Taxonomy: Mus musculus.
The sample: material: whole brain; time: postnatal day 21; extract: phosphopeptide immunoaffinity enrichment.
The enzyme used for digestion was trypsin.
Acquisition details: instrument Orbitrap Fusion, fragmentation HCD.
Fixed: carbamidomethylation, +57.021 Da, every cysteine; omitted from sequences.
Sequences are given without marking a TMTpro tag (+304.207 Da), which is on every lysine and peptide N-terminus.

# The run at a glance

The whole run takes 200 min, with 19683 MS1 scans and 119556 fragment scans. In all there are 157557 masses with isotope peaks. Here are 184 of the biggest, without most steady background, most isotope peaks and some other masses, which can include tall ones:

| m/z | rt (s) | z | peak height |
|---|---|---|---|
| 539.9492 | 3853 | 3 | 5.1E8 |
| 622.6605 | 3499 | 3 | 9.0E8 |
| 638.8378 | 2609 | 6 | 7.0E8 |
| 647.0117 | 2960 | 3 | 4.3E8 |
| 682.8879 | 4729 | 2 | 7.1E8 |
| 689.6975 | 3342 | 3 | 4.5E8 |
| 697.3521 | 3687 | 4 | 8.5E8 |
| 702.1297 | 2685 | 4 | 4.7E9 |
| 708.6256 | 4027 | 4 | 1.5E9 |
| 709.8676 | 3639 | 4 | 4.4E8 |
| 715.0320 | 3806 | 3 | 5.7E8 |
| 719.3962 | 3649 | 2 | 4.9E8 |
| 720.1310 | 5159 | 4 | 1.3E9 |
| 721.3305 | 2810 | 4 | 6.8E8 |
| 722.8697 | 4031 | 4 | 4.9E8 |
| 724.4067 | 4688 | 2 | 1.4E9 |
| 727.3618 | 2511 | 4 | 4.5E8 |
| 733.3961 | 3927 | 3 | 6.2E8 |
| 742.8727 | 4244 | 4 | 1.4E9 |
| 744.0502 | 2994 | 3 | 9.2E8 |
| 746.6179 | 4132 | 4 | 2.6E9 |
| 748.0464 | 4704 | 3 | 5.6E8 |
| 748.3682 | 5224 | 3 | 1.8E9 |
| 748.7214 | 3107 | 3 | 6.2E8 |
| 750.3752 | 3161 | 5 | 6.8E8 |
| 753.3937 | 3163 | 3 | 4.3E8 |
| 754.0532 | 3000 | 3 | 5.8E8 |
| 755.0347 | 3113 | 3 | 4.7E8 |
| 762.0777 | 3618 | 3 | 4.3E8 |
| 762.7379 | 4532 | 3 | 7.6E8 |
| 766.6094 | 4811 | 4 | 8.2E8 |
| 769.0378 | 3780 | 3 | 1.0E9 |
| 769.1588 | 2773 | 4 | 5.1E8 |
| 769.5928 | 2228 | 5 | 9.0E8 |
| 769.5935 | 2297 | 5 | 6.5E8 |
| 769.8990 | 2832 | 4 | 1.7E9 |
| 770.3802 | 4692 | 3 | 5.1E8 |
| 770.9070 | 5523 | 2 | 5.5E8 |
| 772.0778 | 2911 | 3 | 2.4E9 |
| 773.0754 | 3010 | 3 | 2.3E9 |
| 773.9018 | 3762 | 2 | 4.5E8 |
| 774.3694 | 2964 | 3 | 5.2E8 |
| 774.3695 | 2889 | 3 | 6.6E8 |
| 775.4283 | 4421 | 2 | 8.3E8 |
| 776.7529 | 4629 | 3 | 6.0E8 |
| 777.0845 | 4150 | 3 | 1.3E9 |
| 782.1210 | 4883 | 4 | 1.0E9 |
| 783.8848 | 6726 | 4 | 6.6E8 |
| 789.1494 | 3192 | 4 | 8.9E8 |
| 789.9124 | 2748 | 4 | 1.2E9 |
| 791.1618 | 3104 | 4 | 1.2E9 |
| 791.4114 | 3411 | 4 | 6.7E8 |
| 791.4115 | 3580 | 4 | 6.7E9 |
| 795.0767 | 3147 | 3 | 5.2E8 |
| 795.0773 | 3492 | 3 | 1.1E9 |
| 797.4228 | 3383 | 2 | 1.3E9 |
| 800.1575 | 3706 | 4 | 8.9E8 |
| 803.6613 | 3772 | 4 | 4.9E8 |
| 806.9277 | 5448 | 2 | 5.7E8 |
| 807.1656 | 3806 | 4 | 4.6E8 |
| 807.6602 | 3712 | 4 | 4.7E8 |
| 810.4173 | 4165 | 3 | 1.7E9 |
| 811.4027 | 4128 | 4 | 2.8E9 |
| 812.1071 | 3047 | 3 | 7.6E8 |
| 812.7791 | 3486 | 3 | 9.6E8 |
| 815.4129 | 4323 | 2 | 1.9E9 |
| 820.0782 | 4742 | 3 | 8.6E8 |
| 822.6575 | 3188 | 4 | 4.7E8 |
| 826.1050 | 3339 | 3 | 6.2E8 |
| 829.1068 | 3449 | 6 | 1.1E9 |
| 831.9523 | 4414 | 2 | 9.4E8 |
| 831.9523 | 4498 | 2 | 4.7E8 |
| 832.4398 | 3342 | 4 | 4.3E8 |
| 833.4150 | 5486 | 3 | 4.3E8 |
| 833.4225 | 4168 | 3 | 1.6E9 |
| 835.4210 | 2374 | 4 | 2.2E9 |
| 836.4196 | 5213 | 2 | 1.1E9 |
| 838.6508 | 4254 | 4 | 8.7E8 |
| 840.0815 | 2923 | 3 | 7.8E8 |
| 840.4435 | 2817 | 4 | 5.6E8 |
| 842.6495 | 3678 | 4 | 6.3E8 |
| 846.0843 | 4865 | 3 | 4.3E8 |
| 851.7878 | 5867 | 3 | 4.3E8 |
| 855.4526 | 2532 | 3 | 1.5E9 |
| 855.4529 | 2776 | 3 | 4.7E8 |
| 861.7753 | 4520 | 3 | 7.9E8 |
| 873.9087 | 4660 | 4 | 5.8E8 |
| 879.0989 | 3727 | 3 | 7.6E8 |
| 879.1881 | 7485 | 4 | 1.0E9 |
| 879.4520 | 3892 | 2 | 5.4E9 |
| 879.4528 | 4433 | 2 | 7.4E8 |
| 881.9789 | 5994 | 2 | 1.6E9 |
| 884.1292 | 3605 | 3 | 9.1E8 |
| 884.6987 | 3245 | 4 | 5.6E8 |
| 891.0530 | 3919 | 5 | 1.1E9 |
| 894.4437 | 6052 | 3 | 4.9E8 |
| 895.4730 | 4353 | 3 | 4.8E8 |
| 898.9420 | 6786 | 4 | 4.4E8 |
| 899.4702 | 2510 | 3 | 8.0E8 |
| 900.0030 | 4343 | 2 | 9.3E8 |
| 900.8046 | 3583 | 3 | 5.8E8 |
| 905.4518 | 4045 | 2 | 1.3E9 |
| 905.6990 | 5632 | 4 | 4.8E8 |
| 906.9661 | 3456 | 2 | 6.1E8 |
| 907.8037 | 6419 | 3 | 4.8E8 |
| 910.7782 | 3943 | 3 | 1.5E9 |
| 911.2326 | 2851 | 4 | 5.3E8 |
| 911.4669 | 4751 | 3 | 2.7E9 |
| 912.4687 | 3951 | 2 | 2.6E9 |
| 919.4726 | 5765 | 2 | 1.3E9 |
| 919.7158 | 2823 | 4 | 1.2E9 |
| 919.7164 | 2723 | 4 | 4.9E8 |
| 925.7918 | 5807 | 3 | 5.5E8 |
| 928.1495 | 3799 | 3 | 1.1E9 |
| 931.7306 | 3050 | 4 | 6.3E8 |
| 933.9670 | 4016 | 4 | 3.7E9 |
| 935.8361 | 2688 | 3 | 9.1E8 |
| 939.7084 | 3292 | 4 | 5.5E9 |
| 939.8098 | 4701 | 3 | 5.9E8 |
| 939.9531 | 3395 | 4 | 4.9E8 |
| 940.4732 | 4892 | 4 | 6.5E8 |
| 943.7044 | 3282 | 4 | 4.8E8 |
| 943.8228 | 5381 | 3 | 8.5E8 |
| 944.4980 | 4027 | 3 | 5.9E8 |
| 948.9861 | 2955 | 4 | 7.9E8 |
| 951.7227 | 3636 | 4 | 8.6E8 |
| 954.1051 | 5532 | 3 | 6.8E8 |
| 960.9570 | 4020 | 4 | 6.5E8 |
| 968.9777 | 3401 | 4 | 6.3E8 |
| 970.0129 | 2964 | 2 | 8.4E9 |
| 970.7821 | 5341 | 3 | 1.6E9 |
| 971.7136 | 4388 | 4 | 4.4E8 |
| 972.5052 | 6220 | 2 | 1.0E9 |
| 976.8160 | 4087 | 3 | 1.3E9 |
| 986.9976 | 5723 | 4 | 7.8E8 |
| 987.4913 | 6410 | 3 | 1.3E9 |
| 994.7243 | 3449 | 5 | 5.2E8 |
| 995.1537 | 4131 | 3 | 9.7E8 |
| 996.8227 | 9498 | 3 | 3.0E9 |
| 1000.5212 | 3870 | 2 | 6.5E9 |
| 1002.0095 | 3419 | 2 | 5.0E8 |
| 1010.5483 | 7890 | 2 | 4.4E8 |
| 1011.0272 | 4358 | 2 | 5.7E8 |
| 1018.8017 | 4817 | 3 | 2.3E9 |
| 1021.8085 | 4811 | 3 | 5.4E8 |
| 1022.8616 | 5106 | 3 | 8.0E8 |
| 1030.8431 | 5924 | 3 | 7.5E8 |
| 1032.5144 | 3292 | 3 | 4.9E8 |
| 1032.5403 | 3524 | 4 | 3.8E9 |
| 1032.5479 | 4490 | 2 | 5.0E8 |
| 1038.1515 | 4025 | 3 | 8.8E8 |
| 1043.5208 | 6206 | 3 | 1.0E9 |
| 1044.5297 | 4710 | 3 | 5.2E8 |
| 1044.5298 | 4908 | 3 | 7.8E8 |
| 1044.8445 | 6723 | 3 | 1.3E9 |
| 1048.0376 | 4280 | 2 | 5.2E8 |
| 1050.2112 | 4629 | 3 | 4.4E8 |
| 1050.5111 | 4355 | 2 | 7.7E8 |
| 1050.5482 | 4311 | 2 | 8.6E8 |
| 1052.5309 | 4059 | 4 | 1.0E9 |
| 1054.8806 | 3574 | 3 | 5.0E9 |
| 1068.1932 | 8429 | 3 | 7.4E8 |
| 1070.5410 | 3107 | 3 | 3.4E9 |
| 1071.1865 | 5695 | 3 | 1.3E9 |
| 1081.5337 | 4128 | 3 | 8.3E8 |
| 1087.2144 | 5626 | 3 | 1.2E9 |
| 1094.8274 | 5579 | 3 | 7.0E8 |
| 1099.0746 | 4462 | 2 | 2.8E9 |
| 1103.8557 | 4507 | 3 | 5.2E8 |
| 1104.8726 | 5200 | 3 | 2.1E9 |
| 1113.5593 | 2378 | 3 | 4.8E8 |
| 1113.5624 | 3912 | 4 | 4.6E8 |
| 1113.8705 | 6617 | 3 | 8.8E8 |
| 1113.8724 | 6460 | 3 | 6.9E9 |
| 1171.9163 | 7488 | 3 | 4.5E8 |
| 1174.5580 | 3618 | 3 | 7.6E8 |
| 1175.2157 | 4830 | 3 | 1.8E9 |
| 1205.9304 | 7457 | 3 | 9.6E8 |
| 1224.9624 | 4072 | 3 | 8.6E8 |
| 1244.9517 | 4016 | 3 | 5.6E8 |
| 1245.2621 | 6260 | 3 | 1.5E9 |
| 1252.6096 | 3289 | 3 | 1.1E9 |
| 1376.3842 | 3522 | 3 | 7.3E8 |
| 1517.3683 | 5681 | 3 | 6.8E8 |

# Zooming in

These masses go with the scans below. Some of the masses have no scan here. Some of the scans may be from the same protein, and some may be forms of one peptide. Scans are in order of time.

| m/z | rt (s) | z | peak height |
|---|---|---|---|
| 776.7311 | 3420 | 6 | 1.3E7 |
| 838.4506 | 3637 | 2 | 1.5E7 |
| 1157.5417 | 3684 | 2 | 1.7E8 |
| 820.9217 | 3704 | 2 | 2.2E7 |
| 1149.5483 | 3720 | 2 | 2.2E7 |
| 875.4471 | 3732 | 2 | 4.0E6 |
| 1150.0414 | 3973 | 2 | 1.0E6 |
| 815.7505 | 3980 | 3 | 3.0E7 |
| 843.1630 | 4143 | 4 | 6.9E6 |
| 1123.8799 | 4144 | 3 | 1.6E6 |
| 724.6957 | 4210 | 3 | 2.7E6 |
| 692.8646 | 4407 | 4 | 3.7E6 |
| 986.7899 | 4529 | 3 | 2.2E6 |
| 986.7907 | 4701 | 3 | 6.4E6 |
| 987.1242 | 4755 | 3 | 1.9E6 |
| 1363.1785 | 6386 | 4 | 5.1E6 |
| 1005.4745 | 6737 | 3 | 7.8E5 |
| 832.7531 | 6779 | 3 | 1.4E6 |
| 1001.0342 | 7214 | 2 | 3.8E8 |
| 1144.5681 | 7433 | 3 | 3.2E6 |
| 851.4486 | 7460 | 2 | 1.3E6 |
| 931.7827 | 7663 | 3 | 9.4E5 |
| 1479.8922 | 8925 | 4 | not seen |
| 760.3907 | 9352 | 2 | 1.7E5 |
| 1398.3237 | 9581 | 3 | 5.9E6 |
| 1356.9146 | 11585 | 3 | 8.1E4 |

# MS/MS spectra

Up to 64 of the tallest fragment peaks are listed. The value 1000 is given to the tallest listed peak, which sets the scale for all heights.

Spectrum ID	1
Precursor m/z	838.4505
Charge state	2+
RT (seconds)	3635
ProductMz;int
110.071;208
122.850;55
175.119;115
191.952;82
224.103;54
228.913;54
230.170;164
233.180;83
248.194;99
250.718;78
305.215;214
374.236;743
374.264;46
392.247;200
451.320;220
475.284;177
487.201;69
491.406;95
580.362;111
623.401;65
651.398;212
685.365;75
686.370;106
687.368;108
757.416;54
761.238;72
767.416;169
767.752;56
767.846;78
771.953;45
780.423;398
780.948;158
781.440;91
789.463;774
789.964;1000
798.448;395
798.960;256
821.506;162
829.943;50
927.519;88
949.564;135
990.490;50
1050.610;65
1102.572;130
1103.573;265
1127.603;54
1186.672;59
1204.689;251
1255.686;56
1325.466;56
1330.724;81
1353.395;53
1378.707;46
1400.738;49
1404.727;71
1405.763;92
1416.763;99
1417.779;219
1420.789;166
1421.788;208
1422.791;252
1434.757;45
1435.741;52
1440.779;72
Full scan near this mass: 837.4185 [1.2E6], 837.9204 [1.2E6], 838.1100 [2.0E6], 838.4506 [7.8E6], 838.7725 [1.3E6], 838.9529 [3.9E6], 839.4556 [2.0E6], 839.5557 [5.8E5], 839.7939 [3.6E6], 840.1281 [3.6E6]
Explained peaks: 451.320 (y1 +K) | 580.362 (y2 +E) | 651.398 (y3 +A) | 821.506 (y5 +GL) | 949.564 (y7 +GA) | 475.284 (y7 2+) | 1050.610 (y8 +T) | 1204.689 (y10 +PG) | 1186.672 (y10-H2O) | 757.416 (b6-H3PO4) | 927.519 (b8-H3PO4) | 1127.603 (b10-H3PO4) | 789.463 (prec-H3PO4 2+) | 829.943 (prec-NH3 2+) | 305.215 (cleaved tag) | 789.964 (prec-H3PO4 2+ iso1)
Best candidate: S[Phospho]PGTGAGLAEK
Estimated confidence: very high, 99%
From: Gap junction beta-1 protein (Gjb1, P28230)

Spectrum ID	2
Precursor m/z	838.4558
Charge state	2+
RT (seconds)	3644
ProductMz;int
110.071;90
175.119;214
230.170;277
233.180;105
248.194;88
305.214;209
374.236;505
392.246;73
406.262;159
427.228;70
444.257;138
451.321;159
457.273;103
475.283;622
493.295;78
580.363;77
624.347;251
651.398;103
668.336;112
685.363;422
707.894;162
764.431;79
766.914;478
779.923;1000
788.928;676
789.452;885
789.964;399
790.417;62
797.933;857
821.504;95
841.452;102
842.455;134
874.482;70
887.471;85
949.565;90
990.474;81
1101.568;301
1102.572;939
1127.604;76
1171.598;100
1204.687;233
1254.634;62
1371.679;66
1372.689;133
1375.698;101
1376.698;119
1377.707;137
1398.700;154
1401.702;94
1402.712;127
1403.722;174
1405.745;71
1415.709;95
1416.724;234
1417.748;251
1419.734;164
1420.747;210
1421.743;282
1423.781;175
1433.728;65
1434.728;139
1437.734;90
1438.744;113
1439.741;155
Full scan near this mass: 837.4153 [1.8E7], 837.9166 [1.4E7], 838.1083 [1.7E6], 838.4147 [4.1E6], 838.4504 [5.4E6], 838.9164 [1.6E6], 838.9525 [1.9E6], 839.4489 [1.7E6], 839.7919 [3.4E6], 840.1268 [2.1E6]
The same precursor as scan 1 and at about the same time. Recurring here: that scan's y1, y2, y3, y5, y7, y7 2+ and y10.
Explained peaks: 451.321 (y1 +K) | 580.363 (y2 +E) | 651.398 (y3 +A) | 821.504 (y5 +GL) | 949.565 (y7 +GA) | 475.283 (y7 2+) | 1204.687 (y10 +PGT) | 1127.604 (b10-H3PO4) | 305.214 (cleaved tag)
Best candidate: S[Phospho]PGTGAGLAEK
Estimated confidence: very high, 98%
From: Gap junction beta-1 protein (Gjb1, P28230)

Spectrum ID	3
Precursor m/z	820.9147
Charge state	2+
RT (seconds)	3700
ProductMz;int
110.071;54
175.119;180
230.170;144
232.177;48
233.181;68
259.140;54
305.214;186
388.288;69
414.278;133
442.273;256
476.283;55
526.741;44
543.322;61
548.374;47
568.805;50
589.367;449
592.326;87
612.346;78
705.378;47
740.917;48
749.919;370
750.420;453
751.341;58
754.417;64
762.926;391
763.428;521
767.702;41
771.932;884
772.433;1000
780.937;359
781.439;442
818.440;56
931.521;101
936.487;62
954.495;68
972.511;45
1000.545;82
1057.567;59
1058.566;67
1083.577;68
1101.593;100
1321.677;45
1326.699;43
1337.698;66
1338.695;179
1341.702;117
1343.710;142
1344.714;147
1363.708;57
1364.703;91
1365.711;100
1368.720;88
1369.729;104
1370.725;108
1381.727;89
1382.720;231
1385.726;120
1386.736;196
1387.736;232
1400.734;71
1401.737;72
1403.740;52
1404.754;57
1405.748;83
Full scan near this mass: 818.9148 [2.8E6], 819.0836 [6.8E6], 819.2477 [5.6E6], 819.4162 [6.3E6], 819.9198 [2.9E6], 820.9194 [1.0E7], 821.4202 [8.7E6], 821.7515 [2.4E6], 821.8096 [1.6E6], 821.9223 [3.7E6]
Explained peaks: 175.119 (y1 +R) | 476.283 (y4 +SLT) | 589.367 (y5 +L) | 818.440 (y7 +ND) | 931.521 (y8 +L) | 442.273 (b1 +H) | 543.322 (b2 +T) | 526.741 (b6 2+) | 259.140 (y2-NH3) | 1000.545 (y9-H3PO4) | 1101.593 (y10-H3PO4) | 612.346 (b3-H3PO4) | 954.495 (b6-H3PO4) | 414.278 (a1) | 771.932 (prec-H3PO4 2+) | 110.071 (imm H) | 305.214 (cleaved tag) | 772.433 (prec-H3PO4 2+ iso1)
Best candidate: HTS[Phospho]LNDLSLTR
Estimated confidence: high, 90%
From: Janus kinase and microtubule-interacting protein 1 (Jakmip1, Q8BVL9)

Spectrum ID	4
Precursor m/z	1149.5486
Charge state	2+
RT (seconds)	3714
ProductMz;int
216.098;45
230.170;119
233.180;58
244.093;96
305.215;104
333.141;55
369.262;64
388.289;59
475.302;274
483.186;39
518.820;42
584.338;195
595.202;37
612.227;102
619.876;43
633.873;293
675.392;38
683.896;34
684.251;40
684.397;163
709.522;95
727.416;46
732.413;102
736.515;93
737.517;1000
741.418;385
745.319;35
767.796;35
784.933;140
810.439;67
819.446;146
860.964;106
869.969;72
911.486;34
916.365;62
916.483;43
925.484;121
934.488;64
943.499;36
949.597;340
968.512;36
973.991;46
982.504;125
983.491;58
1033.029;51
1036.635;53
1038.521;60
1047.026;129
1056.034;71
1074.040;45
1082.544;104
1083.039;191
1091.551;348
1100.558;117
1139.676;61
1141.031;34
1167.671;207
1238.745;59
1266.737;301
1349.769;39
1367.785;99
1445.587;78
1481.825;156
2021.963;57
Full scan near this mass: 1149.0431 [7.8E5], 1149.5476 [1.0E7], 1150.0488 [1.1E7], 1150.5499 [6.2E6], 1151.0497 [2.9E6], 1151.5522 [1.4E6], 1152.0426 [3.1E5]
Explained peaks: 333.141 (y3 +NEA) | 737.517 (b1 +K) | 949.597 (b3 +PD) | 1036.635 (b4 +S) | 1167.671 (b5 +M) | 1266.737 (b6 +V) | 1367.785 (b7 +T) | 684.397 (b7 2+) | 1481.825 (b8 +N) | 741.418 (b8 2+) | 784.933 (b9 2+ +S) | 1349.769 (b7-H2O) | 675.392 (b7-H2O 2+) | 732.413 (b8-H2O 2+) | 819.446 (b10-H3PO4 2+) | 869.969 (b11-H3PO4 2+) | 934.488 (b12-H3PO4 2+) | 1056.034 (b14-H3PO4 2+) | 709.522 (a1) | 1139.676 (a5) | 1238.745 (a6) | 1100.558 (prec-H3PO4 2+) | 1141.031 (prec-NH3 2+) | 216.098 (internal TN) | 244.093 (internal EN) | 305.215 (cleaved tag)
Best candidate: KPDSMVTNSS[Phospho]TENEA
Estimated confidence: high, 90%
From: Cytoplasmic dynein 1 light intermediate chain 2 (Dync1li2, Q6PDL0)

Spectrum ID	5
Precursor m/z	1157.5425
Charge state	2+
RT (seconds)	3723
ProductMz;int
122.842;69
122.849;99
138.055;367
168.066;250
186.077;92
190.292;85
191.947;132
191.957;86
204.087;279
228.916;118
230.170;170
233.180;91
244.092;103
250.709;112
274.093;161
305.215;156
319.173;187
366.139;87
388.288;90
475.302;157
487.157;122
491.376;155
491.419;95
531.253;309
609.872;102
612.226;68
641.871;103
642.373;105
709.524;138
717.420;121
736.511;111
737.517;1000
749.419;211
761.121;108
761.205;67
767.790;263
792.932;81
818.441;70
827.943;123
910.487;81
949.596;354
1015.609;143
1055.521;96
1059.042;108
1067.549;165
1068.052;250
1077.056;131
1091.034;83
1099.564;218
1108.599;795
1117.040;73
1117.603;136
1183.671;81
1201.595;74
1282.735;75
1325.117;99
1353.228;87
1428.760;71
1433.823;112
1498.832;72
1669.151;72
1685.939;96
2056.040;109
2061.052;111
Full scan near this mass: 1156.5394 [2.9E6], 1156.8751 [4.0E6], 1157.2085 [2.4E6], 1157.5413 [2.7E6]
Explained peaks: 737.517 (b1 +K) | 949.596 (b3 +PD) | 1183.671 (b5 +SM[Oxidation]) | 1282.735 (b6 +V) | 749.419 (b8 2+ +TN) | 792.932 (b9 2+ +S) | 1433.823 (b8-CH4SO) | 709.524 (a1) | 305.215 (cleaved tag)
Best candidate: KPDSM[Oxidation]VTNSS[Phospho]TENEA
Estimated confidence: low, 45%
Next best: KPDSM[Oxidation]VTNSST[Phospho]ENEA - low, 40%
From: Cytoplasmic dynein 1 light intermediate chain 2 (Dync1li2, Q6PDL0)

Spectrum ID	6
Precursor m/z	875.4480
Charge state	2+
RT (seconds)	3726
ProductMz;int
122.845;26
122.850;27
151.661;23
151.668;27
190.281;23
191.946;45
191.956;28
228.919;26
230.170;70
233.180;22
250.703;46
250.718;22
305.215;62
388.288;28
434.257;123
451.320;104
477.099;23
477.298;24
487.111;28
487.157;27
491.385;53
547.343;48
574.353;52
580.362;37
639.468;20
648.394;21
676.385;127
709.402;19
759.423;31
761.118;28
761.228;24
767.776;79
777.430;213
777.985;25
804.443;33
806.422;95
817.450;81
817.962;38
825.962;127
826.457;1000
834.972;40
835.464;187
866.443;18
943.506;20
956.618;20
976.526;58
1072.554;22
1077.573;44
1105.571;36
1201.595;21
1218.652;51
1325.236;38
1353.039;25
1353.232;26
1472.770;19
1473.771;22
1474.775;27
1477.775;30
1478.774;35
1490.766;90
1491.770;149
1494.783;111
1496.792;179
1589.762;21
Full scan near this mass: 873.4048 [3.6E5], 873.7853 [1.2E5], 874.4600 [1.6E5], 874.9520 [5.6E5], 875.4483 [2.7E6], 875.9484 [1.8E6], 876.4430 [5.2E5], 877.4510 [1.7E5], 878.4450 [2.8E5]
Explained peaks: 451.320 (y1 +K) | 580.362 (y2 +E) | 709.402 (y3 +E) | 434.257 (b1 +E) | 547.343 (b2 +L) | 676.385 (b3 +E) | 777.430 (b4 +T) | 976.526 (y6-H3PO4) | 1105.571 (y7-H3PO4) | 1218.652 (y8-H3PO4) | 759.423 (b4-H2O) | 943.506 (b6-H3PO4) | 1072.554 (b7-H3PO4) | 1201.595 (b8-H3PO4) | 648.394 (a3) | 826.457 (prec-H3PO4 2+) | 866.443 (prec-H2O 2+) | 305.215 (cleaved tag)
Best candidate: ELETPS[Phospho]EEK
Estimated confidence: high, 95%
From: Brevican core protein (Bcan, Q61361)

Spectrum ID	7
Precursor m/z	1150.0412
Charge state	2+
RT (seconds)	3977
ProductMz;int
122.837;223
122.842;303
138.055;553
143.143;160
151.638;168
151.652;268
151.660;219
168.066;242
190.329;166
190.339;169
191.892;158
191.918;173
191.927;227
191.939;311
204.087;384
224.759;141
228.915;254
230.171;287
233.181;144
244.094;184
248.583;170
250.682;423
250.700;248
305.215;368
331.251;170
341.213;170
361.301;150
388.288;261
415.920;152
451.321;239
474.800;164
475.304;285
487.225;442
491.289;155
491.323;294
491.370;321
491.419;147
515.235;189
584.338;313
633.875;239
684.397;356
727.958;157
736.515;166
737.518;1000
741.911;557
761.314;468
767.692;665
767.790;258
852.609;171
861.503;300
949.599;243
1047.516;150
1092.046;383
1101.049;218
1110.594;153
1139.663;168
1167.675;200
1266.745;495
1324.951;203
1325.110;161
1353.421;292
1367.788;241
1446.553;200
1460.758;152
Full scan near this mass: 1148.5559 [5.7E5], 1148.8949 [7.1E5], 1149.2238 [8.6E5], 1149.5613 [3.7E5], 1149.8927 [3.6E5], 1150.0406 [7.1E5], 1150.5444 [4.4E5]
Explained peaks: 737.518 (b1 +K) | 949.599 (b3 +PD) | 1167.675 (b5 +SM) | 1266.745 (b6 +V) | 1367.788 (b7 +T) | 684.397 (b7 2+) | 741.911 (b8 2+ +N[Deamidated]) | 1101.049 (prec-H3PO4 2+) | 305.215 (cleaved tag)
Best candidate: KPDSMVTN[Deamidated]S[Phospho]STENEA
Estimated confidence: very low, 30%
Next best: KPDSMVTNSS[Phospho]TENEA with an M+1 precursor - very low, 10%; KPDSMVTNS[Phospho]STENEA with an M+1 precursor - very low, 10%; KPDSMVTNSST[Phospho]ENEA with an M+1 precursor - very low, 5%
From: Cytoplasmic dynein 1 light intermediate chain 2 (Dync1li2, Q6PDL0), if the peptide is right

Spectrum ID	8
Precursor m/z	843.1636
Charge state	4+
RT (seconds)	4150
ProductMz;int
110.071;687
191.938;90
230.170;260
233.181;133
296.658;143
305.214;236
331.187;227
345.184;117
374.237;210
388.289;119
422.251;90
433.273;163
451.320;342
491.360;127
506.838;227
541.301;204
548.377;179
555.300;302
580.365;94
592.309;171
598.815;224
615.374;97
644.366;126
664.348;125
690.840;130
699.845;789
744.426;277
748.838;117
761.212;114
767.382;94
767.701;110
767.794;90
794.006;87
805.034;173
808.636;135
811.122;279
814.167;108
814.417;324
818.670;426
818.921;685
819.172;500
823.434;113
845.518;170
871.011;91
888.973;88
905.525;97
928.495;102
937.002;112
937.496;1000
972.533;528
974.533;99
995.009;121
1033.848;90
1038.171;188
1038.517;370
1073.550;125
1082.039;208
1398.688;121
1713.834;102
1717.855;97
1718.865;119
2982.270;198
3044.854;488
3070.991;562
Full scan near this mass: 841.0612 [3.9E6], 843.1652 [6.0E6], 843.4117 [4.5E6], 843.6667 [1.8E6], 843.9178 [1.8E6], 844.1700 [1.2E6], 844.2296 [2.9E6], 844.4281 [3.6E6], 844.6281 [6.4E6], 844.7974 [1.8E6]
Explained peaks: 451.320 (y1 +K) | 580.365 (y2 +E) | 506.838 (y3 2+ +K) | 644.366 (y5 2+ +CD) | 744.426 (y7 2+ +SL) | 888.973 (y10 2+ +SSD) | 937.496 (y11 2+ +P) | 995.009 (y12 2+ +D) | 1038.517 (y13 2+ +S) | 1082.039 (y14 2+ +S) | 767.382 (y15 3+ +H) | 433.273 (b1 +Q) | 748.838 (b10 2+) | 928.495 (y11-H2O 2+) | 615.374 (b3-H3PO4) | 972.533 (b6-H3PO4) | 555.300 (b7-H3PO4 2+) | 598.815 (b8-H3PO4 2+) | 1398.688 (b10-H3PO4) | 699.845 (b10-H3PO4 2+) | 818.670 (prec-H3PO4 4+) | 110.071 (imm H) | 305.214 (cleaved tag) | 818.921 (prec-H3PO4 4+ iso1) | 819.172 (prec-H3PO4 4+ iso2)
Best candidate: QLS[Phospho]LDEHSSDPSSDSLCDKEK
Estimated confidence: very high, 99%
From: Ral GTPase activating protein, alpha subunit 1 (Ralgapa1, A0A2I3BRX9)

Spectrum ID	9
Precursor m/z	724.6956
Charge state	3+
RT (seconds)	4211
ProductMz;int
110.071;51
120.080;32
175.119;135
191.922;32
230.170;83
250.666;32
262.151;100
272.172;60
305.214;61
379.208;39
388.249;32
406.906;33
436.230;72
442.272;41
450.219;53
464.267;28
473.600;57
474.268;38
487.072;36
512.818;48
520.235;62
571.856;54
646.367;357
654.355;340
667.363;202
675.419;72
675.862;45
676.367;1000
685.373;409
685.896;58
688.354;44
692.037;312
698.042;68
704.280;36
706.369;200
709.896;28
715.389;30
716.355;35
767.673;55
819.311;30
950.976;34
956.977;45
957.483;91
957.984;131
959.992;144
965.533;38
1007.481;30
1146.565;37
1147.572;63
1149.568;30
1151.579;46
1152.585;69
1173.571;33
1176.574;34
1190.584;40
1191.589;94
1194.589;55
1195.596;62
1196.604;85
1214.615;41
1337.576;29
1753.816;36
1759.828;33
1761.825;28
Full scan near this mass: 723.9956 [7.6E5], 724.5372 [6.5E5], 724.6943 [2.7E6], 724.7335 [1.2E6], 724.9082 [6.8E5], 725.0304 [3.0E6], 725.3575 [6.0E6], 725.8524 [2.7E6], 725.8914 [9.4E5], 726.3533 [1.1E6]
Explained peaks: 175.119 (y1 +R) | 262.151 (y2 +S) | 520.235 (y4 +EE) | 571.856 (b4 2+) | 704.280 (y6-H3PO4) | 819.311 (y7-H3PO4) | 1337.576 (y11-H3PO4) | 442.272 (b2-NH3 2+) | 692.037 (prec-H3PO4 3+) | 305.214 (cleaved tag)
Best candidate: KYLEIDS[Phospho]DEESR
Estimated confidence: high, 90%
From: Protein SDA1 homolog (Sdad1, Q80UZ2)

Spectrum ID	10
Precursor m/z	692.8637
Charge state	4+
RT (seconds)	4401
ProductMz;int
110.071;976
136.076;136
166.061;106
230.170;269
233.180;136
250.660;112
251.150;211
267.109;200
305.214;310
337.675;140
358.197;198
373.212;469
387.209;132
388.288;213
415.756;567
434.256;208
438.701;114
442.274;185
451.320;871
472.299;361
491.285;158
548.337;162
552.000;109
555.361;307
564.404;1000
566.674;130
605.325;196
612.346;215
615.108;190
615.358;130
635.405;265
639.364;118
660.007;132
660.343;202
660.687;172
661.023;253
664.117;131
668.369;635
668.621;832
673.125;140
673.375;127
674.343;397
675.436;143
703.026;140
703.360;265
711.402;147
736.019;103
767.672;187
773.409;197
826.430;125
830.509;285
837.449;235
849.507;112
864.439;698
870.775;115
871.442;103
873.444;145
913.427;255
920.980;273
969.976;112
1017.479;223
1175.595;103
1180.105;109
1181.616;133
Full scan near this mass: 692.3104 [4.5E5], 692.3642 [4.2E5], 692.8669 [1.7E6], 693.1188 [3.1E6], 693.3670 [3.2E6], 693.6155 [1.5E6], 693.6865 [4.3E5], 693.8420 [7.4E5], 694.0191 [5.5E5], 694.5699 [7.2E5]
Explained peaks: 451.320 (y1 +K) | 564.404 (y2 +L) | 830.509 (y4 +HE) | 415.756 (y4 2+) | 472.299 (y5 2+ +L) | 552.000 (y8 3+ +YKD) | 434.256 (b1 +E) | 491.285 (b2 +G) | 605.325 (b3 +N) | 913.427 (b10 2+) | 969.976 (b11 2+ +L) | 675.436 (y3-H2O) | 674.343 (b4-H3PO4) | 773.409 (b5-H3PO4) | 1017.479 (b7-H3PO4) | 864.439 (b10-H3PO4 2+) | 920.980 (b11-H3PO4 2+) | 668.369 (prec-H3PO4 4+) | 251.150 (internal LH) | 267.109 (internal HE) | 548.337 (internal KD) | 711.402 (internal DYK) | 826.430 (internal DYKD) | 110.071 (imm H) | 136.076 (imm Y) | 305.214 (cleaved tag) | 668.621 (prec-H3PO4 4+ iso1)
Best candidate: EGNS[Phospho]VEDYKDLHELK
Estimated confidence: very high, 99%
From: SLIT and NTRK-like protein 5 (Slitrk5, Q810B7)

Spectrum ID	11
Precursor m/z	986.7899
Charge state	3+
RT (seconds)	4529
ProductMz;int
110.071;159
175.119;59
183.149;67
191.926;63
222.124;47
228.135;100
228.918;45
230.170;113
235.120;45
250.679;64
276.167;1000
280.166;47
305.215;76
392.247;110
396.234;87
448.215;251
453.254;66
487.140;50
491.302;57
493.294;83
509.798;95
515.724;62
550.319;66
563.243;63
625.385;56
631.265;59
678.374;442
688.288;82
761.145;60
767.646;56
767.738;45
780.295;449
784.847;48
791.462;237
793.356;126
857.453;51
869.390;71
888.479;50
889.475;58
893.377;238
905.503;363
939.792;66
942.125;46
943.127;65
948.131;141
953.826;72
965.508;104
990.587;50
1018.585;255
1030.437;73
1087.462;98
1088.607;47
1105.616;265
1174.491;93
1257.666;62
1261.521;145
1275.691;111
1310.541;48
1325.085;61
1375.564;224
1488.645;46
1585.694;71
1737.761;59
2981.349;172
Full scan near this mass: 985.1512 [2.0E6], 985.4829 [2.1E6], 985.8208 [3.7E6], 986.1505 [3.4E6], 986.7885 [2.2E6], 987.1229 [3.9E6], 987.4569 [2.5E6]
Explained peaks: 175.119 (y1 +R) | 276.167 (y2 +T) | 448.215 (y4 +GD) | 563.243 (y5 +N[Deamidated]) | 780.295 (y7 +GC) | 893.377 (y8 +L) | 1030.437 (y9 +H) | 515.724 (y9 2+) | 1087.462 (y10 +G) | 1174.491 (y11 +S) | 1261.521 (y12 +S) | 631.265 (y12 2+) | 1375.564 (y13 +N) | 688.288 (y13 2+) | 1488.645 (y14 +I) | 1585.694 (y15 +P) | 793.356 (y15 2+) | 392.247 (b1 +S) | 493.294 (b2 +T) | 550.319 (b3 +G) | 678.374 (b4 +Q) | 791.462 (b5 +L) | 905.503 (b6 +N) | 1018.585 (b7 +L) | 1105.616 (b8 +S) | 784.847 (y15-NH3 2+) | 888.479 (b6-NH3) | 1275.691 (b10-H3PO4) | 990.587 (a7) | 228.135 (internal LN) | 110.071 (imm H) | 305.215 (cleaved tag)
Best candidate: STGQLNLSTS[Phospho]PINSSGHLGCN[Deamidated]GDTR
Estimated confidence: high, 90%
From: FRY like transcription coactivator (Fryl, F8VQ05)

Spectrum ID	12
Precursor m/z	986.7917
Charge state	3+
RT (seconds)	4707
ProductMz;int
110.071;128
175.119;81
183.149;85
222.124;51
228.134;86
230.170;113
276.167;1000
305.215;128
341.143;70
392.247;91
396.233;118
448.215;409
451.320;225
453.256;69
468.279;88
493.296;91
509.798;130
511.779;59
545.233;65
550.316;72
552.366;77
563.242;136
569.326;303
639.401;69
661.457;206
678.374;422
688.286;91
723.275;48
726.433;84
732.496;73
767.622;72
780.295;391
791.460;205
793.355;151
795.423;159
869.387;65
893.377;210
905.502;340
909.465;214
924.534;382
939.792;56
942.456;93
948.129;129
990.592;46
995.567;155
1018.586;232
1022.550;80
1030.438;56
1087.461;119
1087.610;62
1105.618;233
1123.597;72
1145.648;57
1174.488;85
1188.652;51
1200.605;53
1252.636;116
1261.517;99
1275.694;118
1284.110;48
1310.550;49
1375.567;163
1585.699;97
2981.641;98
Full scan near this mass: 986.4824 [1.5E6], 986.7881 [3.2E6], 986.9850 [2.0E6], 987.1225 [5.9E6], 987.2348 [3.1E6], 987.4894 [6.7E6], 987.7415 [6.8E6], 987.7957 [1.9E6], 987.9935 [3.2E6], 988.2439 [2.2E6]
Same precursor as scan 11, but 3 min later. A modification may sit on another residue here, which would move the fragments between the two sites. Recurring here: scan 11's y9, y10, y11, y12, y13, y13 2+, y15 and y15 2+.
Explained peaks: 175.119 (y1 +R) | 276.167 (y2 +T) | 448.215 (y4 +GD) | 563.242 (y5 +N[Deamidated]) | 723.275 (y6 +C) | 780.295 (y7 +G) | 893.377 (y8 +L) | 1030.438 (y9 +H) | 1087.461 (y10 +G) | 1174.488 (y11 +S) | 1261.517 (y12 +S) | 1375.567 (y13 +N) | 688.286 (y13 2+) | 1585.699 (y15 +PI) | 793.355 (y15 2+) | 392.247 (b1 +S) | 493.296 (b2 +T) | 550.316 (b3 +G) | 678.374 (b4 +Q) | 791.460 (b5 +L) | 905.502 (b6 +N) | 1018.586 (b7 +L) | 1105.618 (b8 +S) | 545.233 (y5-H2O) | 1087.610 (b8-H2O) | 1188.652 (b9-H3PO4) | 1275.694 (b10-H3PO4) | 990.592 (a7) | 228.134 (internal LN) | 110.071 (imm H) | 305.215 (cleaved tag)
Best candidate: STGQLNLST[Phospho]SPINSSGHLGCN[Deamidated]GDTR
Estimated confidence: high, 90%
From: FRY like transcription coactivator (Fryl, F8VQ05)

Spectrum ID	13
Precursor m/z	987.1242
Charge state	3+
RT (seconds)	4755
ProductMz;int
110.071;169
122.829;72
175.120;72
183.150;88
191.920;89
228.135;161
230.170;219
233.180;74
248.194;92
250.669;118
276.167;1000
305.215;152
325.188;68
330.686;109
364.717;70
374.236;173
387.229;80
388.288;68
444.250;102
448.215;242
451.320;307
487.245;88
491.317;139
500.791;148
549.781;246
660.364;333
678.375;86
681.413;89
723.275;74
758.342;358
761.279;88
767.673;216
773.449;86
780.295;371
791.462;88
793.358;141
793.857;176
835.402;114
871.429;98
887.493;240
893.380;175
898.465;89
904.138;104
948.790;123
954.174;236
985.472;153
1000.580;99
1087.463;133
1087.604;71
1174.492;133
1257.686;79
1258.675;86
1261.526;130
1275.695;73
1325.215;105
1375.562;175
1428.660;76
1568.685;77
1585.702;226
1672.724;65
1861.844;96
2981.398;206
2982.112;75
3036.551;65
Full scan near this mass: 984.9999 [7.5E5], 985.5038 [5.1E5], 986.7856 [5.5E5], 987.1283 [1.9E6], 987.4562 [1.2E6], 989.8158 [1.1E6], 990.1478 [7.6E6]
Explained peaks: 175.120 (y1 +R) | 276.167 (y2 +T) | 448.215 (y4 +GD) | 723.275 (y6 +CN[Deamidated]) | 780.295 (y7 +G) | 893.380 (y8 +L) | 1087.463 (y10 +GH) | 1174.492 (y11 +S) | 1261.526 (y12 +S) | 1375.562 (y13 +N) | 1585.702 (y15 +PI) | 793.358 (y15 2+) | 1672.724 (y16 +S) | 758.342 (b4) | 871.429 (b5 +L) | 985.472 (b6 +N) | 1568.685 (y15-NH3) | 660.364 (b4-H3PO4) | 773.449 (b5-H3PO4) | 887.493 (b6-H3PO4) | 1000.580 (b7-H3PO4) | 1087.604 (b8-H3PO4) | 1275.695 (b10-H3PO4) | 228.135 (internal LN) | 325.188 (internal PIN) | 110.071 (imm H) | 305.215 (cleaved tag) | 793.857 (y15 2+ iso1)
Best candidate: ST[Phospho]GQLNLSTSPINSSGHLGCN[Deamidated]GDTR with an M+1 precursor
Estimated confidence: high, 90%
From: FRY like transcription coactivator (Fryl, F8VQ05)

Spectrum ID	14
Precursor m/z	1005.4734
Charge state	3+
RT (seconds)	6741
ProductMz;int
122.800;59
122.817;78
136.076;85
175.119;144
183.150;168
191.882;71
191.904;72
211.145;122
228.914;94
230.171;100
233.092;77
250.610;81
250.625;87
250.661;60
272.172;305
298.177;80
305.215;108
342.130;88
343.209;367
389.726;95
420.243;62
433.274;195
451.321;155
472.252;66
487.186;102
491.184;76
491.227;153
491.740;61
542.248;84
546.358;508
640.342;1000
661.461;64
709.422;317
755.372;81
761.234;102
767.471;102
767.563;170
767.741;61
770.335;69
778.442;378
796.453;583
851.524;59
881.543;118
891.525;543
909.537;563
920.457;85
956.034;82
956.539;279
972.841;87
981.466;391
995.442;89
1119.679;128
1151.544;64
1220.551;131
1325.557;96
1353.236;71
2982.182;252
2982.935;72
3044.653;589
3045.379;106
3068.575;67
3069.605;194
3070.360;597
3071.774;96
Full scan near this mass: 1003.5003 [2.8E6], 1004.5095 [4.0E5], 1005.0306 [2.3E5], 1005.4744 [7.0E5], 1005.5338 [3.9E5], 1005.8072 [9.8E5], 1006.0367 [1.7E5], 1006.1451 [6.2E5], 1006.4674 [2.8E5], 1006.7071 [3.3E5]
Explained peaks: 175.119 (y1 +R) | 272.172 (y2 +P) | 343.209 (y3 +A) | 472.252 (y4 +E) | 640.342 (y6 +PA) | 755.372 (y7 +D) | 981.466 (y9 +PE) | 433.274 (b2 +GA) | 546.358 (b3 +I) | 709.422 (b4 +Y) | 796.453 (b5 +S) | 909.537 (b6 +I) | 1119.679 (b8 +PI) | 1151.544 (y11-H3PO4) | 778.442 (b5-H2O) | 891.525 (b6-H2O) | 881.543 (a6) | 183.150 (internal IP-CO) | 211.145 (internal IP) | 298.177 (internal SIP) | 342.130 (internal PED) | 542.248 (internal PISED) | 136.076 (imm Y) | 305.215 (cleaved tag)
Best candidate: GAIYSIPISEDGGGGSST[Phospho]PEDPAEAPR
Estimated confidence: low, 50%
Next best: GAIYSIPISEDGGGGSS[Phospho]TPEDPAEAPR - very low, 25%; GAIYSIPIS[Phospho]EDGGGGSSTPEDPAEAPR - very low, 10%; GAIYSIPISEDGGGGS[Phospho]STPEDPAEAPR - very low, 10%
From: Brevican core protein (Bcan, Q61361)

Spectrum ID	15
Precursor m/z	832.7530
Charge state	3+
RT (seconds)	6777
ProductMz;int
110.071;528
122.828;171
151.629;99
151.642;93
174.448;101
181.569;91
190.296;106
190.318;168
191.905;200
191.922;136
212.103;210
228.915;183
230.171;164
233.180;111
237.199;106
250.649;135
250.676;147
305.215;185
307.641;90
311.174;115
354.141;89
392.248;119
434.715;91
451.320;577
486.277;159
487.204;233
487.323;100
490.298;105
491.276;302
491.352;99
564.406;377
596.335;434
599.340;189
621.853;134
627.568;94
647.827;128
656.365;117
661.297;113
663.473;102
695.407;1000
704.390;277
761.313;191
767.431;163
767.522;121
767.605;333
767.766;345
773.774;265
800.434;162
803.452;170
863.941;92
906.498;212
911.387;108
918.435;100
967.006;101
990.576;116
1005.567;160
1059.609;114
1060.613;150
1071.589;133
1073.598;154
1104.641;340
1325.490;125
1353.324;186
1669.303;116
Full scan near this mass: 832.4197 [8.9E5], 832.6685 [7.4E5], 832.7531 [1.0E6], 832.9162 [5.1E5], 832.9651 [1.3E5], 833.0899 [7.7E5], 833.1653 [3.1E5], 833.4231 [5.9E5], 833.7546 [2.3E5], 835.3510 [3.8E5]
Explained peaks: 451.320 (y1 +K) | 564.406 (y2 +I) | 663.473 (y3 +V) | 392.248 (b1 +S) | 596.335 (b3 +GF) | 695.407 (b4 +V) | 906.498 (b6 +PN) | 1005.567 (b7 +V) | 1104.641 (b8 +V) | 990.576 (y6-H3PO4) | 647.827 (y8-H3PO4 2+) | 311.174 (internal VPN) | 110.071 (imm H) | 305.215 (cleaved tag)
Best candidate: SGFVPNVVHS[Phospho]S[Phospho]EEVIK
Estimated confidence: very high, 99%
From: Ras-related protein Rab-39B (Rab39b, Q8BHC1)

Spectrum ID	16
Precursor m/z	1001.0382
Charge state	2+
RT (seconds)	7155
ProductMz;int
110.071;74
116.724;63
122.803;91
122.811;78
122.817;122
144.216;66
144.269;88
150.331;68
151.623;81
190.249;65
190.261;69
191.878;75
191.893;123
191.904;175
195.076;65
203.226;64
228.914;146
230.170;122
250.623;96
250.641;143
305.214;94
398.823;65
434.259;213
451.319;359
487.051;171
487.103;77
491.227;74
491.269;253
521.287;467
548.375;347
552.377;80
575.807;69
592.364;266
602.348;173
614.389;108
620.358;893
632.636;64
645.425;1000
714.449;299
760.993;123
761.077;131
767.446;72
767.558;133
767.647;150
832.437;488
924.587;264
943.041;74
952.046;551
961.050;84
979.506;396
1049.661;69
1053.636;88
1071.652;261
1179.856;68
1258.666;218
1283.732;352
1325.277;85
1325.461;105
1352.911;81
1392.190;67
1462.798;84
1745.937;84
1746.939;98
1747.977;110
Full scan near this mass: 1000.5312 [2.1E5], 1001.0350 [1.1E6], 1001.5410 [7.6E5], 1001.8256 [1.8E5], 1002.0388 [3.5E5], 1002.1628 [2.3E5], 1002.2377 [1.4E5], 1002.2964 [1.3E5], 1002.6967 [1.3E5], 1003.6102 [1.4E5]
Explained peaks: 451.319 (y1 +K) | 548.375 (y2 +P) | 645.425 (y3 +P) | 434.259 (b1 +E) | 521.287 (b2 +S) | 620.358 (b3 +V) | 832.437 (b5 +PD) | 979.506 (b6 +F) | 714.449 (y4-H3PO4) | 924.587 (y6-H3PO4) | 1071.652 (y7-H3PO4) | 1283.732 (y9-H3PO4) | 602.348 (b3-H2O) | 1258.666 (b9-H3PO4) | 592.364 (a3) | 952.046 (prec-H3PO4 2+) | 305.214 (cleaved tag)
Best candidate: ESVPDFPLS[Phospho]PPK
Estimated confidence: very high, 99%
From: Stathmin (Stmn1, P54227)

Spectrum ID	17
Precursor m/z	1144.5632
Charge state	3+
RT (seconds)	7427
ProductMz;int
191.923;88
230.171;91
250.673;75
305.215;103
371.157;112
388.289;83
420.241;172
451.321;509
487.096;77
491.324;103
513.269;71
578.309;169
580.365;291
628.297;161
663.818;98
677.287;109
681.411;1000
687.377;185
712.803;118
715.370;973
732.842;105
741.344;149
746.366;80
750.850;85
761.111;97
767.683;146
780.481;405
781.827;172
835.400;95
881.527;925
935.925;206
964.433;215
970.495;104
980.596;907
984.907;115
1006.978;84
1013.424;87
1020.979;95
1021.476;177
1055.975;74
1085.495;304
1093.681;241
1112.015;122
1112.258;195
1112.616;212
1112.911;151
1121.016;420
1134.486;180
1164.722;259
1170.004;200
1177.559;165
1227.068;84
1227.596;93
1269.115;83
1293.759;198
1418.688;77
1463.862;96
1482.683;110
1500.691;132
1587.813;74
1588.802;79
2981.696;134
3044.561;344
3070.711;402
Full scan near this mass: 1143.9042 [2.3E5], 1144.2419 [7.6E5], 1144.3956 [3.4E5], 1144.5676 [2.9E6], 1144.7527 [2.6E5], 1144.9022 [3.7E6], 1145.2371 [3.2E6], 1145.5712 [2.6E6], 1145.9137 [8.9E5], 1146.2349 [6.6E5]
Explained peaks: 451.321 (y1 +K) | 580.365 (y2 +E) | 681.411 (y3 +T) | 780.481 (y4 +V) | 881.527 (y5 +T) | 980.596 (y6 +V) | 1093.681 (y7 +I) | 1164.722 (y8 +A) | 1293.759 (y9 +E) | 1463.862 (y11 +GL) | 420.241 (b1 +D) | 578.309 (b3 +SA) | 715.370 (b4 +H) | 970.495 (b7 +PSA) | 677.287 (b10 2+ +S[Phospho]SE) | 712.803 (b11 2+ +A) | 984.907 (b17 2+) | 1013.424 (b18 2+ +G) | 1134.486 (b20 2+ +LE) | 1170.004 (b21 2+ +A) | 1418.688 (y25-H2O 2+) | 628.297 (b10-H3PO4 2+) | 663.818 (b11-H3PO4 2+) | 1500.691 (b13-H3PO4) | 750.850 (b13-H3PO4 2+) | 935.925 (b17-H3PO4 2+) | 964.433 (b18-H3PO4 2+) | 1020.979 (b19-H3PO4 2+) | 1085.495 (b20-H3PO4 2+) | 1121.016 (b21-H3PO4 2+) | 1177.559 (b22-H3PO4 2+) | 687.377 (a4) | 371.157 (internal PASD) | 305.215 (cleaved tag) | 1021.476 (b19-H3PO4 2+ iso1)
Best candidate: DSAHPSAS[Phospho]SEASSPASDGLEAIVTVTEK
Estimated confidence: low, 50%
Next best: DSAHPSASS[Phospho]EASSPASDGLEAIVTVTEK - low, 45%
From: Brevican core protein (Bcan, Q61361)

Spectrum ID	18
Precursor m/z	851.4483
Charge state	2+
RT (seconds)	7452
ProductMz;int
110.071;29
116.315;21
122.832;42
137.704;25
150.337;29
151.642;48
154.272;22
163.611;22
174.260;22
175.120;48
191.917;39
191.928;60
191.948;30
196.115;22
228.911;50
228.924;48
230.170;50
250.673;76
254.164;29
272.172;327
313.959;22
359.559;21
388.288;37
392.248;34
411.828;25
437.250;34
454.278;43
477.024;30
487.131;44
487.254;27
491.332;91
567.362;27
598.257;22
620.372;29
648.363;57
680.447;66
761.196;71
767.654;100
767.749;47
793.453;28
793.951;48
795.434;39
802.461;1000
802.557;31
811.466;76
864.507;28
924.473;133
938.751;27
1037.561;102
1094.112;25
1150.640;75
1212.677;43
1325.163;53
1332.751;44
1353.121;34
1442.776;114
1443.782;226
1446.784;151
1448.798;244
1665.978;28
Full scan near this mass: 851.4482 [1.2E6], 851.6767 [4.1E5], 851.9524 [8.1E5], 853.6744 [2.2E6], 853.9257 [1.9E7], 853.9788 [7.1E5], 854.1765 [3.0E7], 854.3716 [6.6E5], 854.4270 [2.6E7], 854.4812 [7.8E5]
Explained peaks: 175.120 (y1 +R) | 272.172 (y2 +P) | 392.248 (b1 +S) | 648.363 (b4 +GQA) | 795.434 (b5 +F) | 924.473 (b6 +E) | 1037.561 (b7 +L) | 1150.640 (b8 +I) | 254.164 (y2-H2O) | 454.278 (y4-H3PO4) | 567.362 (y5-H3PO4) | 680.447 (y6-H3PO4) | 1212.677 (y11-H3PO4) | 1332.751 (b10-H3PO4) | 620.372 (a4) | 802.461 (prec-H3PO4 2+)
Best candidate: SGQAFELILS[Phospho]PR
Estimated confidence: very high, 99%
From: Stathmin (Stmn1, P54227)

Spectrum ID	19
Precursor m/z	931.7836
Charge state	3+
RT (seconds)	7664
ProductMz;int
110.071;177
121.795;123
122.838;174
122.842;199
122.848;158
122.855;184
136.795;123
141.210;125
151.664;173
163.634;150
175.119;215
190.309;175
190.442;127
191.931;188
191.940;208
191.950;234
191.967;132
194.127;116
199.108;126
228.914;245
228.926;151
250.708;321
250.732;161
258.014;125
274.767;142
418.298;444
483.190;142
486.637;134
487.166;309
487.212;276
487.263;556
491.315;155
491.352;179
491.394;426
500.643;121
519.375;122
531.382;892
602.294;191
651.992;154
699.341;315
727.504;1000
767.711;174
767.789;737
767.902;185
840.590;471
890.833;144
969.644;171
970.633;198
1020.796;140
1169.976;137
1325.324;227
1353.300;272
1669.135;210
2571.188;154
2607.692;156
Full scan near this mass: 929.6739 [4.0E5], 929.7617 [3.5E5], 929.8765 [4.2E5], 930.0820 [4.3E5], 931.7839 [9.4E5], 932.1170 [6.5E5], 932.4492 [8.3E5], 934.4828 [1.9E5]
Explained peaks: 175.119 (y1 +R) | 487.263 (y5) | 602.294 (y6 +D) | 699.341 (y7 +P) | 418.298 (b1 +L) | 531.382 (b2 +L) | 727.504 (b4 +PV) | 840.590 (b5 +L)
Best candidate: LLPVLEQDGAENTQDS[Phospho]PDGPASR
Estimated confidence: high, 85%
From: E3 ubiquitin-protein ligase LRSAM1 (Lrsam1, Q80ZI6)

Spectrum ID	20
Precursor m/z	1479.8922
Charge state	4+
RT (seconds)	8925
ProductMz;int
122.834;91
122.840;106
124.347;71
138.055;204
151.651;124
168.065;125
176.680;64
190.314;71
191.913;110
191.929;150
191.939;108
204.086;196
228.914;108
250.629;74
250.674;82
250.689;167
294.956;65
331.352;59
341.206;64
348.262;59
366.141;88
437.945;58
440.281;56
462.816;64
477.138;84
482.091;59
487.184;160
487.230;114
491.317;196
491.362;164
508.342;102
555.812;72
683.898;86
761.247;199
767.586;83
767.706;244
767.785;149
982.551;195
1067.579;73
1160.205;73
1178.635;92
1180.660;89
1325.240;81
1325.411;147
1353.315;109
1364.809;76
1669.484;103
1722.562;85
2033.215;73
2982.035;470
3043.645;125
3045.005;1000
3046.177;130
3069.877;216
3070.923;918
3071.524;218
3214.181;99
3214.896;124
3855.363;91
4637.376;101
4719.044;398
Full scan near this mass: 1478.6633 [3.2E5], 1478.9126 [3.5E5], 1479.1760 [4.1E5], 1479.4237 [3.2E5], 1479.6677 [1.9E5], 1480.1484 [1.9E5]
Explained peaks: -
Best candidate: not identified

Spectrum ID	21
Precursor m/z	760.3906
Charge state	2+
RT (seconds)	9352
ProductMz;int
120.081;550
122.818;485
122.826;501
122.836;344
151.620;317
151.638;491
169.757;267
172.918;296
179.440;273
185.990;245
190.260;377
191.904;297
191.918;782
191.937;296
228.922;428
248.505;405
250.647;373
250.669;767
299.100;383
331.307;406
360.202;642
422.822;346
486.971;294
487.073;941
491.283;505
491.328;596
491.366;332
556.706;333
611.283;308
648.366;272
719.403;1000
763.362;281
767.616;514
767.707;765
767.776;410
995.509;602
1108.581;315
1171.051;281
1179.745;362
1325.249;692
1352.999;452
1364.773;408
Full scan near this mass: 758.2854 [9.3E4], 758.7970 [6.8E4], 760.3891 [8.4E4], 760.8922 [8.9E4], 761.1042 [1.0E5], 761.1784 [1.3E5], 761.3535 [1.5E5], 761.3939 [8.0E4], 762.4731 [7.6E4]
Explained peaks: 299.100 (y2 +LS[Phospho]) | 648.366 (b4) | 719.403 (b5 +A) | 995.509 (b7 +FE) | 1108.581 (b8 +L) | 120.081 (imm F)
Best candidate: ASGQAFELILS[Phospho]
Estimated confidence: very high, 99%
From: Stathmin (Stmn1, P54227)

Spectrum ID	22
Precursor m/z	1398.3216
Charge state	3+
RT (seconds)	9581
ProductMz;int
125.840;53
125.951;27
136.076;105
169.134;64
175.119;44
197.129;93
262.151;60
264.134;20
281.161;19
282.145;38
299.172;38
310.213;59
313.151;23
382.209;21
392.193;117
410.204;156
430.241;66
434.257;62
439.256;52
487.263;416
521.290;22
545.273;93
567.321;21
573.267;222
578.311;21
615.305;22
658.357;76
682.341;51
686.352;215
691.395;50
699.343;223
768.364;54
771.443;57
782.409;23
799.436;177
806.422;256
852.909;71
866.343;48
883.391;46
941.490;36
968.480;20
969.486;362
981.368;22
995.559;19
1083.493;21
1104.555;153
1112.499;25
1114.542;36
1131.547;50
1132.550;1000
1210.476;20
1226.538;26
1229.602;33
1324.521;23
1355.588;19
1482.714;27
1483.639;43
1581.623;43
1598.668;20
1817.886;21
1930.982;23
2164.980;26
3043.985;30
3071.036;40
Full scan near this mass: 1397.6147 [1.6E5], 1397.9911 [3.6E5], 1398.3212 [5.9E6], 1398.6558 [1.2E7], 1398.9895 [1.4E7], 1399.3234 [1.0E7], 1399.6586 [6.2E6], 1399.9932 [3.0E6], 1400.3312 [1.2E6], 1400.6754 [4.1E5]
Relative to scan 19, the neutral mass is about 1399.61 Da heavier. Shared peaks include scan 19's y1, y5 and y7. Shifted by that mass: that scan's b1 to 1817.886 (b13 here), b2 to 1930.982 (b14 here).
Explained peaks: 175.119 (y1 +R) | 262.151 (y2 +S) | 430.241 (y4 +PA) | 487.263 (y5 +G) | 699.343 (y7 +PD) | 866.343 (y8 +S[Phospho]) | 981.368 (y9 +D) | 1210.476 (y11 +TQ) | 1324.521 (y12 +N) | 1581.623 (y15 +GAE) | 434.257 (b1 +E) | 521.290 (b2 +S) | 578.311 (b3 +G) | 691.395 (b4 +L) | 806.422 (b5 +D) | 969.486 (b6 +Y) | 1132.550 (b7 +Y) | 1229.602 (b8 +P) | 1817.886 (b13) | 1930.982 (b14 +L) | 768.364 (y8-H3PO4) | 883.391 (y9-H3PO4) | 1112.499 (y11-H3PO4) | 1226.538 (y12-H3PO4) | 1355.588 (y13-H3PO4) | 1483.639 (y15-H3PO4) | 1598.668 (y16-H3PO4) | 2164.980 (y21-H3PO4) | 1114.542 (b7-H2O) | 941.490 (a6) | 1104.555 (a7) | 169.134 (internal PV-CO) | 197.129 (internal PV) | 264.134 (internal PPS-H2O) | 282.145 (internal PPS) | 310.213 (internal LPV) | 313.151 (internal PSQ) | 410.204 (internal PPSQ) | 439.256 (internal PVLE) | 573.267 (internal PPSQY) | 682.341 (internal PVLEQD) | 686.352 (internal PPSQYL) | 136.076 (imm Y)
Best candidate: ESGLDYYPPSQYLLPVLEQDGAENTQDS[Phospho]PDGPASR
Estimated confidence: very high, 99%
From: E3 ubiquitin-protein ligase LRSAM1 (Lrsam1, Q80ZI6)

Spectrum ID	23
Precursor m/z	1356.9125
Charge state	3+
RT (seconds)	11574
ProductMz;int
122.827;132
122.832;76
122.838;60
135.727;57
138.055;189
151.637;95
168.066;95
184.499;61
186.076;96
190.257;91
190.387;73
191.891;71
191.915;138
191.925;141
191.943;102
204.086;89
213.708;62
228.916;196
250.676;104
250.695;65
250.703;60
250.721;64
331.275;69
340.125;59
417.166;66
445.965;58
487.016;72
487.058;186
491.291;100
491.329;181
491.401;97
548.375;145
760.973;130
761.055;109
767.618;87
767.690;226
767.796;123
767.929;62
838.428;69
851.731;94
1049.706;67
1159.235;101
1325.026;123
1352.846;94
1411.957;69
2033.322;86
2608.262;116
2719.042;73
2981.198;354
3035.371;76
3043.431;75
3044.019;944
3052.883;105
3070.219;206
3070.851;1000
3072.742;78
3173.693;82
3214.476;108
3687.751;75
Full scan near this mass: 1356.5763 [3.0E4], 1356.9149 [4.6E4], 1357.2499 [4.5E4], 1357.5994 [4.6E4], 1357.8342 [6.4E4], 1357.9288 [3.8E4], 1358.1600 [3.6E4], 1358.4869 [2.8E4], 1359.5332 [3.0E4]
Explained peaks: -
Best candidate: no reliable match

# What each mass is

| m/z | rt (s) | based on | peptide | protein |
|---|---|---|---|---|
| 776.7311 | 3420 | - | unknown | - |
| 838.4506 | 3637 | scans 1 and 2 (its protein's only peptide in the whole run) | S[Phospho]PGTGAGLAEK | Gjb1 (rests on one peptide) |
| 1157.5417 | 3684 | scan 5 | KPDSM[Oxidation]VTNSS[Phospho]TENEA (site uncertain) | Dync1li2 |
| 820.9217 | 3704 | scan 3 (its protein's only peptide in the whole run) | HTS[Phospho]LNDLSLTR | Jakmip1 (rests on one peptide) |
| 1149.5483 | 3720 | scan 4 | KPDSMVTNSS[Phospho]TENEA | Dync1li2 |
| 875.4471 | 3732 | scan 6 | ELETPS[Phospho]EEK | Bcan |
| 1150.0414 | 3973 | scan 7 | KPDSMVTN[Deamidated]S[Phospho]STENEA (only a guess) | Dync1li2, if the peptide is right |
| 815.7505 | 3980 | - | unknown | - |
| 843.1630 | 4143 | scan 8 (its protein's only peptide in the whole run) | QLS[Phospho]LDEHSSDPSSDSLCDKEK | Ralgapa1 (rests on one peptide) |
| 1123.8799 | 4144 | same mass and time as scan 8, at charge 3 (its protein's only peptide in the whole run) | QLS[Phospho]LDEHSSDPSSDSLCDKEK | Ralgapa1 (rests on one peptide) |
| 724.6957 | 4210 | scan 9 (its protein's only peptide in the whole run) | KYLEIDS[Phospho]DEESR | Sdad1 (rests on one peptide) |
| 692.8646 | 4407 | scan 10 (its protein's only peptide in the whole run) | EGNS[Phospho]VEDYKDLHELK | Slitrk5 (rests on one peptide) |
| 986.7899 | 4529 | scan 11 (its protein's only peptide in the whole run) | STGQLNLSTS[Phospho]PINSSGHLGCN[Deamidated]GDTR | Fryl (rests on one peptide) |
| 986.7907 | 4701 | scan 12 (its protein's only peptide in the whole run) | STGQLNLST[Phospho]SPINSSGHLGCN[Deamidated]GDTR | Fryl (rests on one peptide) |
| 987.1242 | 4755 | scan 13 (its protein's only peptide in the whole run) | ST[Phospho]GQLNLSTSPINSSGHLGCN[Deamidated]GDTR with an M+1 precursor | Fryl (rests on one peptide) |
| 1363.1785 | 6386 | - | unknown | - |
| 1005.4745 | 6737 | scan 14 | GAIYSIPISEDGGGGSST[Phospho]PEDPAEAPR (site uncertain) | Bcan |
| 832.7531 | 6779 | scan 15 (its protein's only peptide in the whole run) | SGFVPNVVHS[Phospho]S[Phospho]EEVIK | Rab39b (rests on one peptide) |
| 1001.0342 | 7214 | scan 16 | ESVPDFPLS[Phospho]PPK | Stmn1 |
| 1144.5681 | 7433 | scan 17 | DSAHPSAS[Phospho]SEASSPASDGLEAIVTVTEK (site uncertain) | Bcan |
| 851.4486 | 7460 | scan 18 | SGQAFELILS[Phospho]PR | Stmn1 |
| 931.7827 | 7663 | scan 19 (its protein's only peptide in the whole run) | LLPVLEQDGAENTQDS[Phospho]PDGPASR | Lrsam1 (rests on one peptide) |
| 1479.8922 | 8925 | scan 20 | unknown | - |
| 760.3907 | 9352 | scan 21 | ASGQAFELILS[Phospho] | Stmn1 |
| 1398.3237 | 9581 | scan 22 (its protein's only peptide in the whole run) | ESGLDYYPPSQYLLPVLEQDGAENTQDS[Phospho]PDGPASR | Lrsam1 (rests on one peptide) |
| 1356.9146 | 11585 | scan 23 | unknown | - |

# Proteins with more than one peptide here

- Scans 6, 14 and 17: 3 peptides of Brevican core protein (Bcan, Q61361). These scans cover residues 354-381, 398-424 and 582-590 of its 883 residues.
- Scans 16, 18 and 21: 3 peptides of Stathmin (Stmn1, P54227). These scans cover residues 15-27 and 30-41 of its 149 residues.
- Scans 19 and 22: 2 peptides of E3 ubiquitin-protein ligase LRSAM1 (Lrsam1, Q80ZI6). These scans cover residues 207-241 of its 727 residues.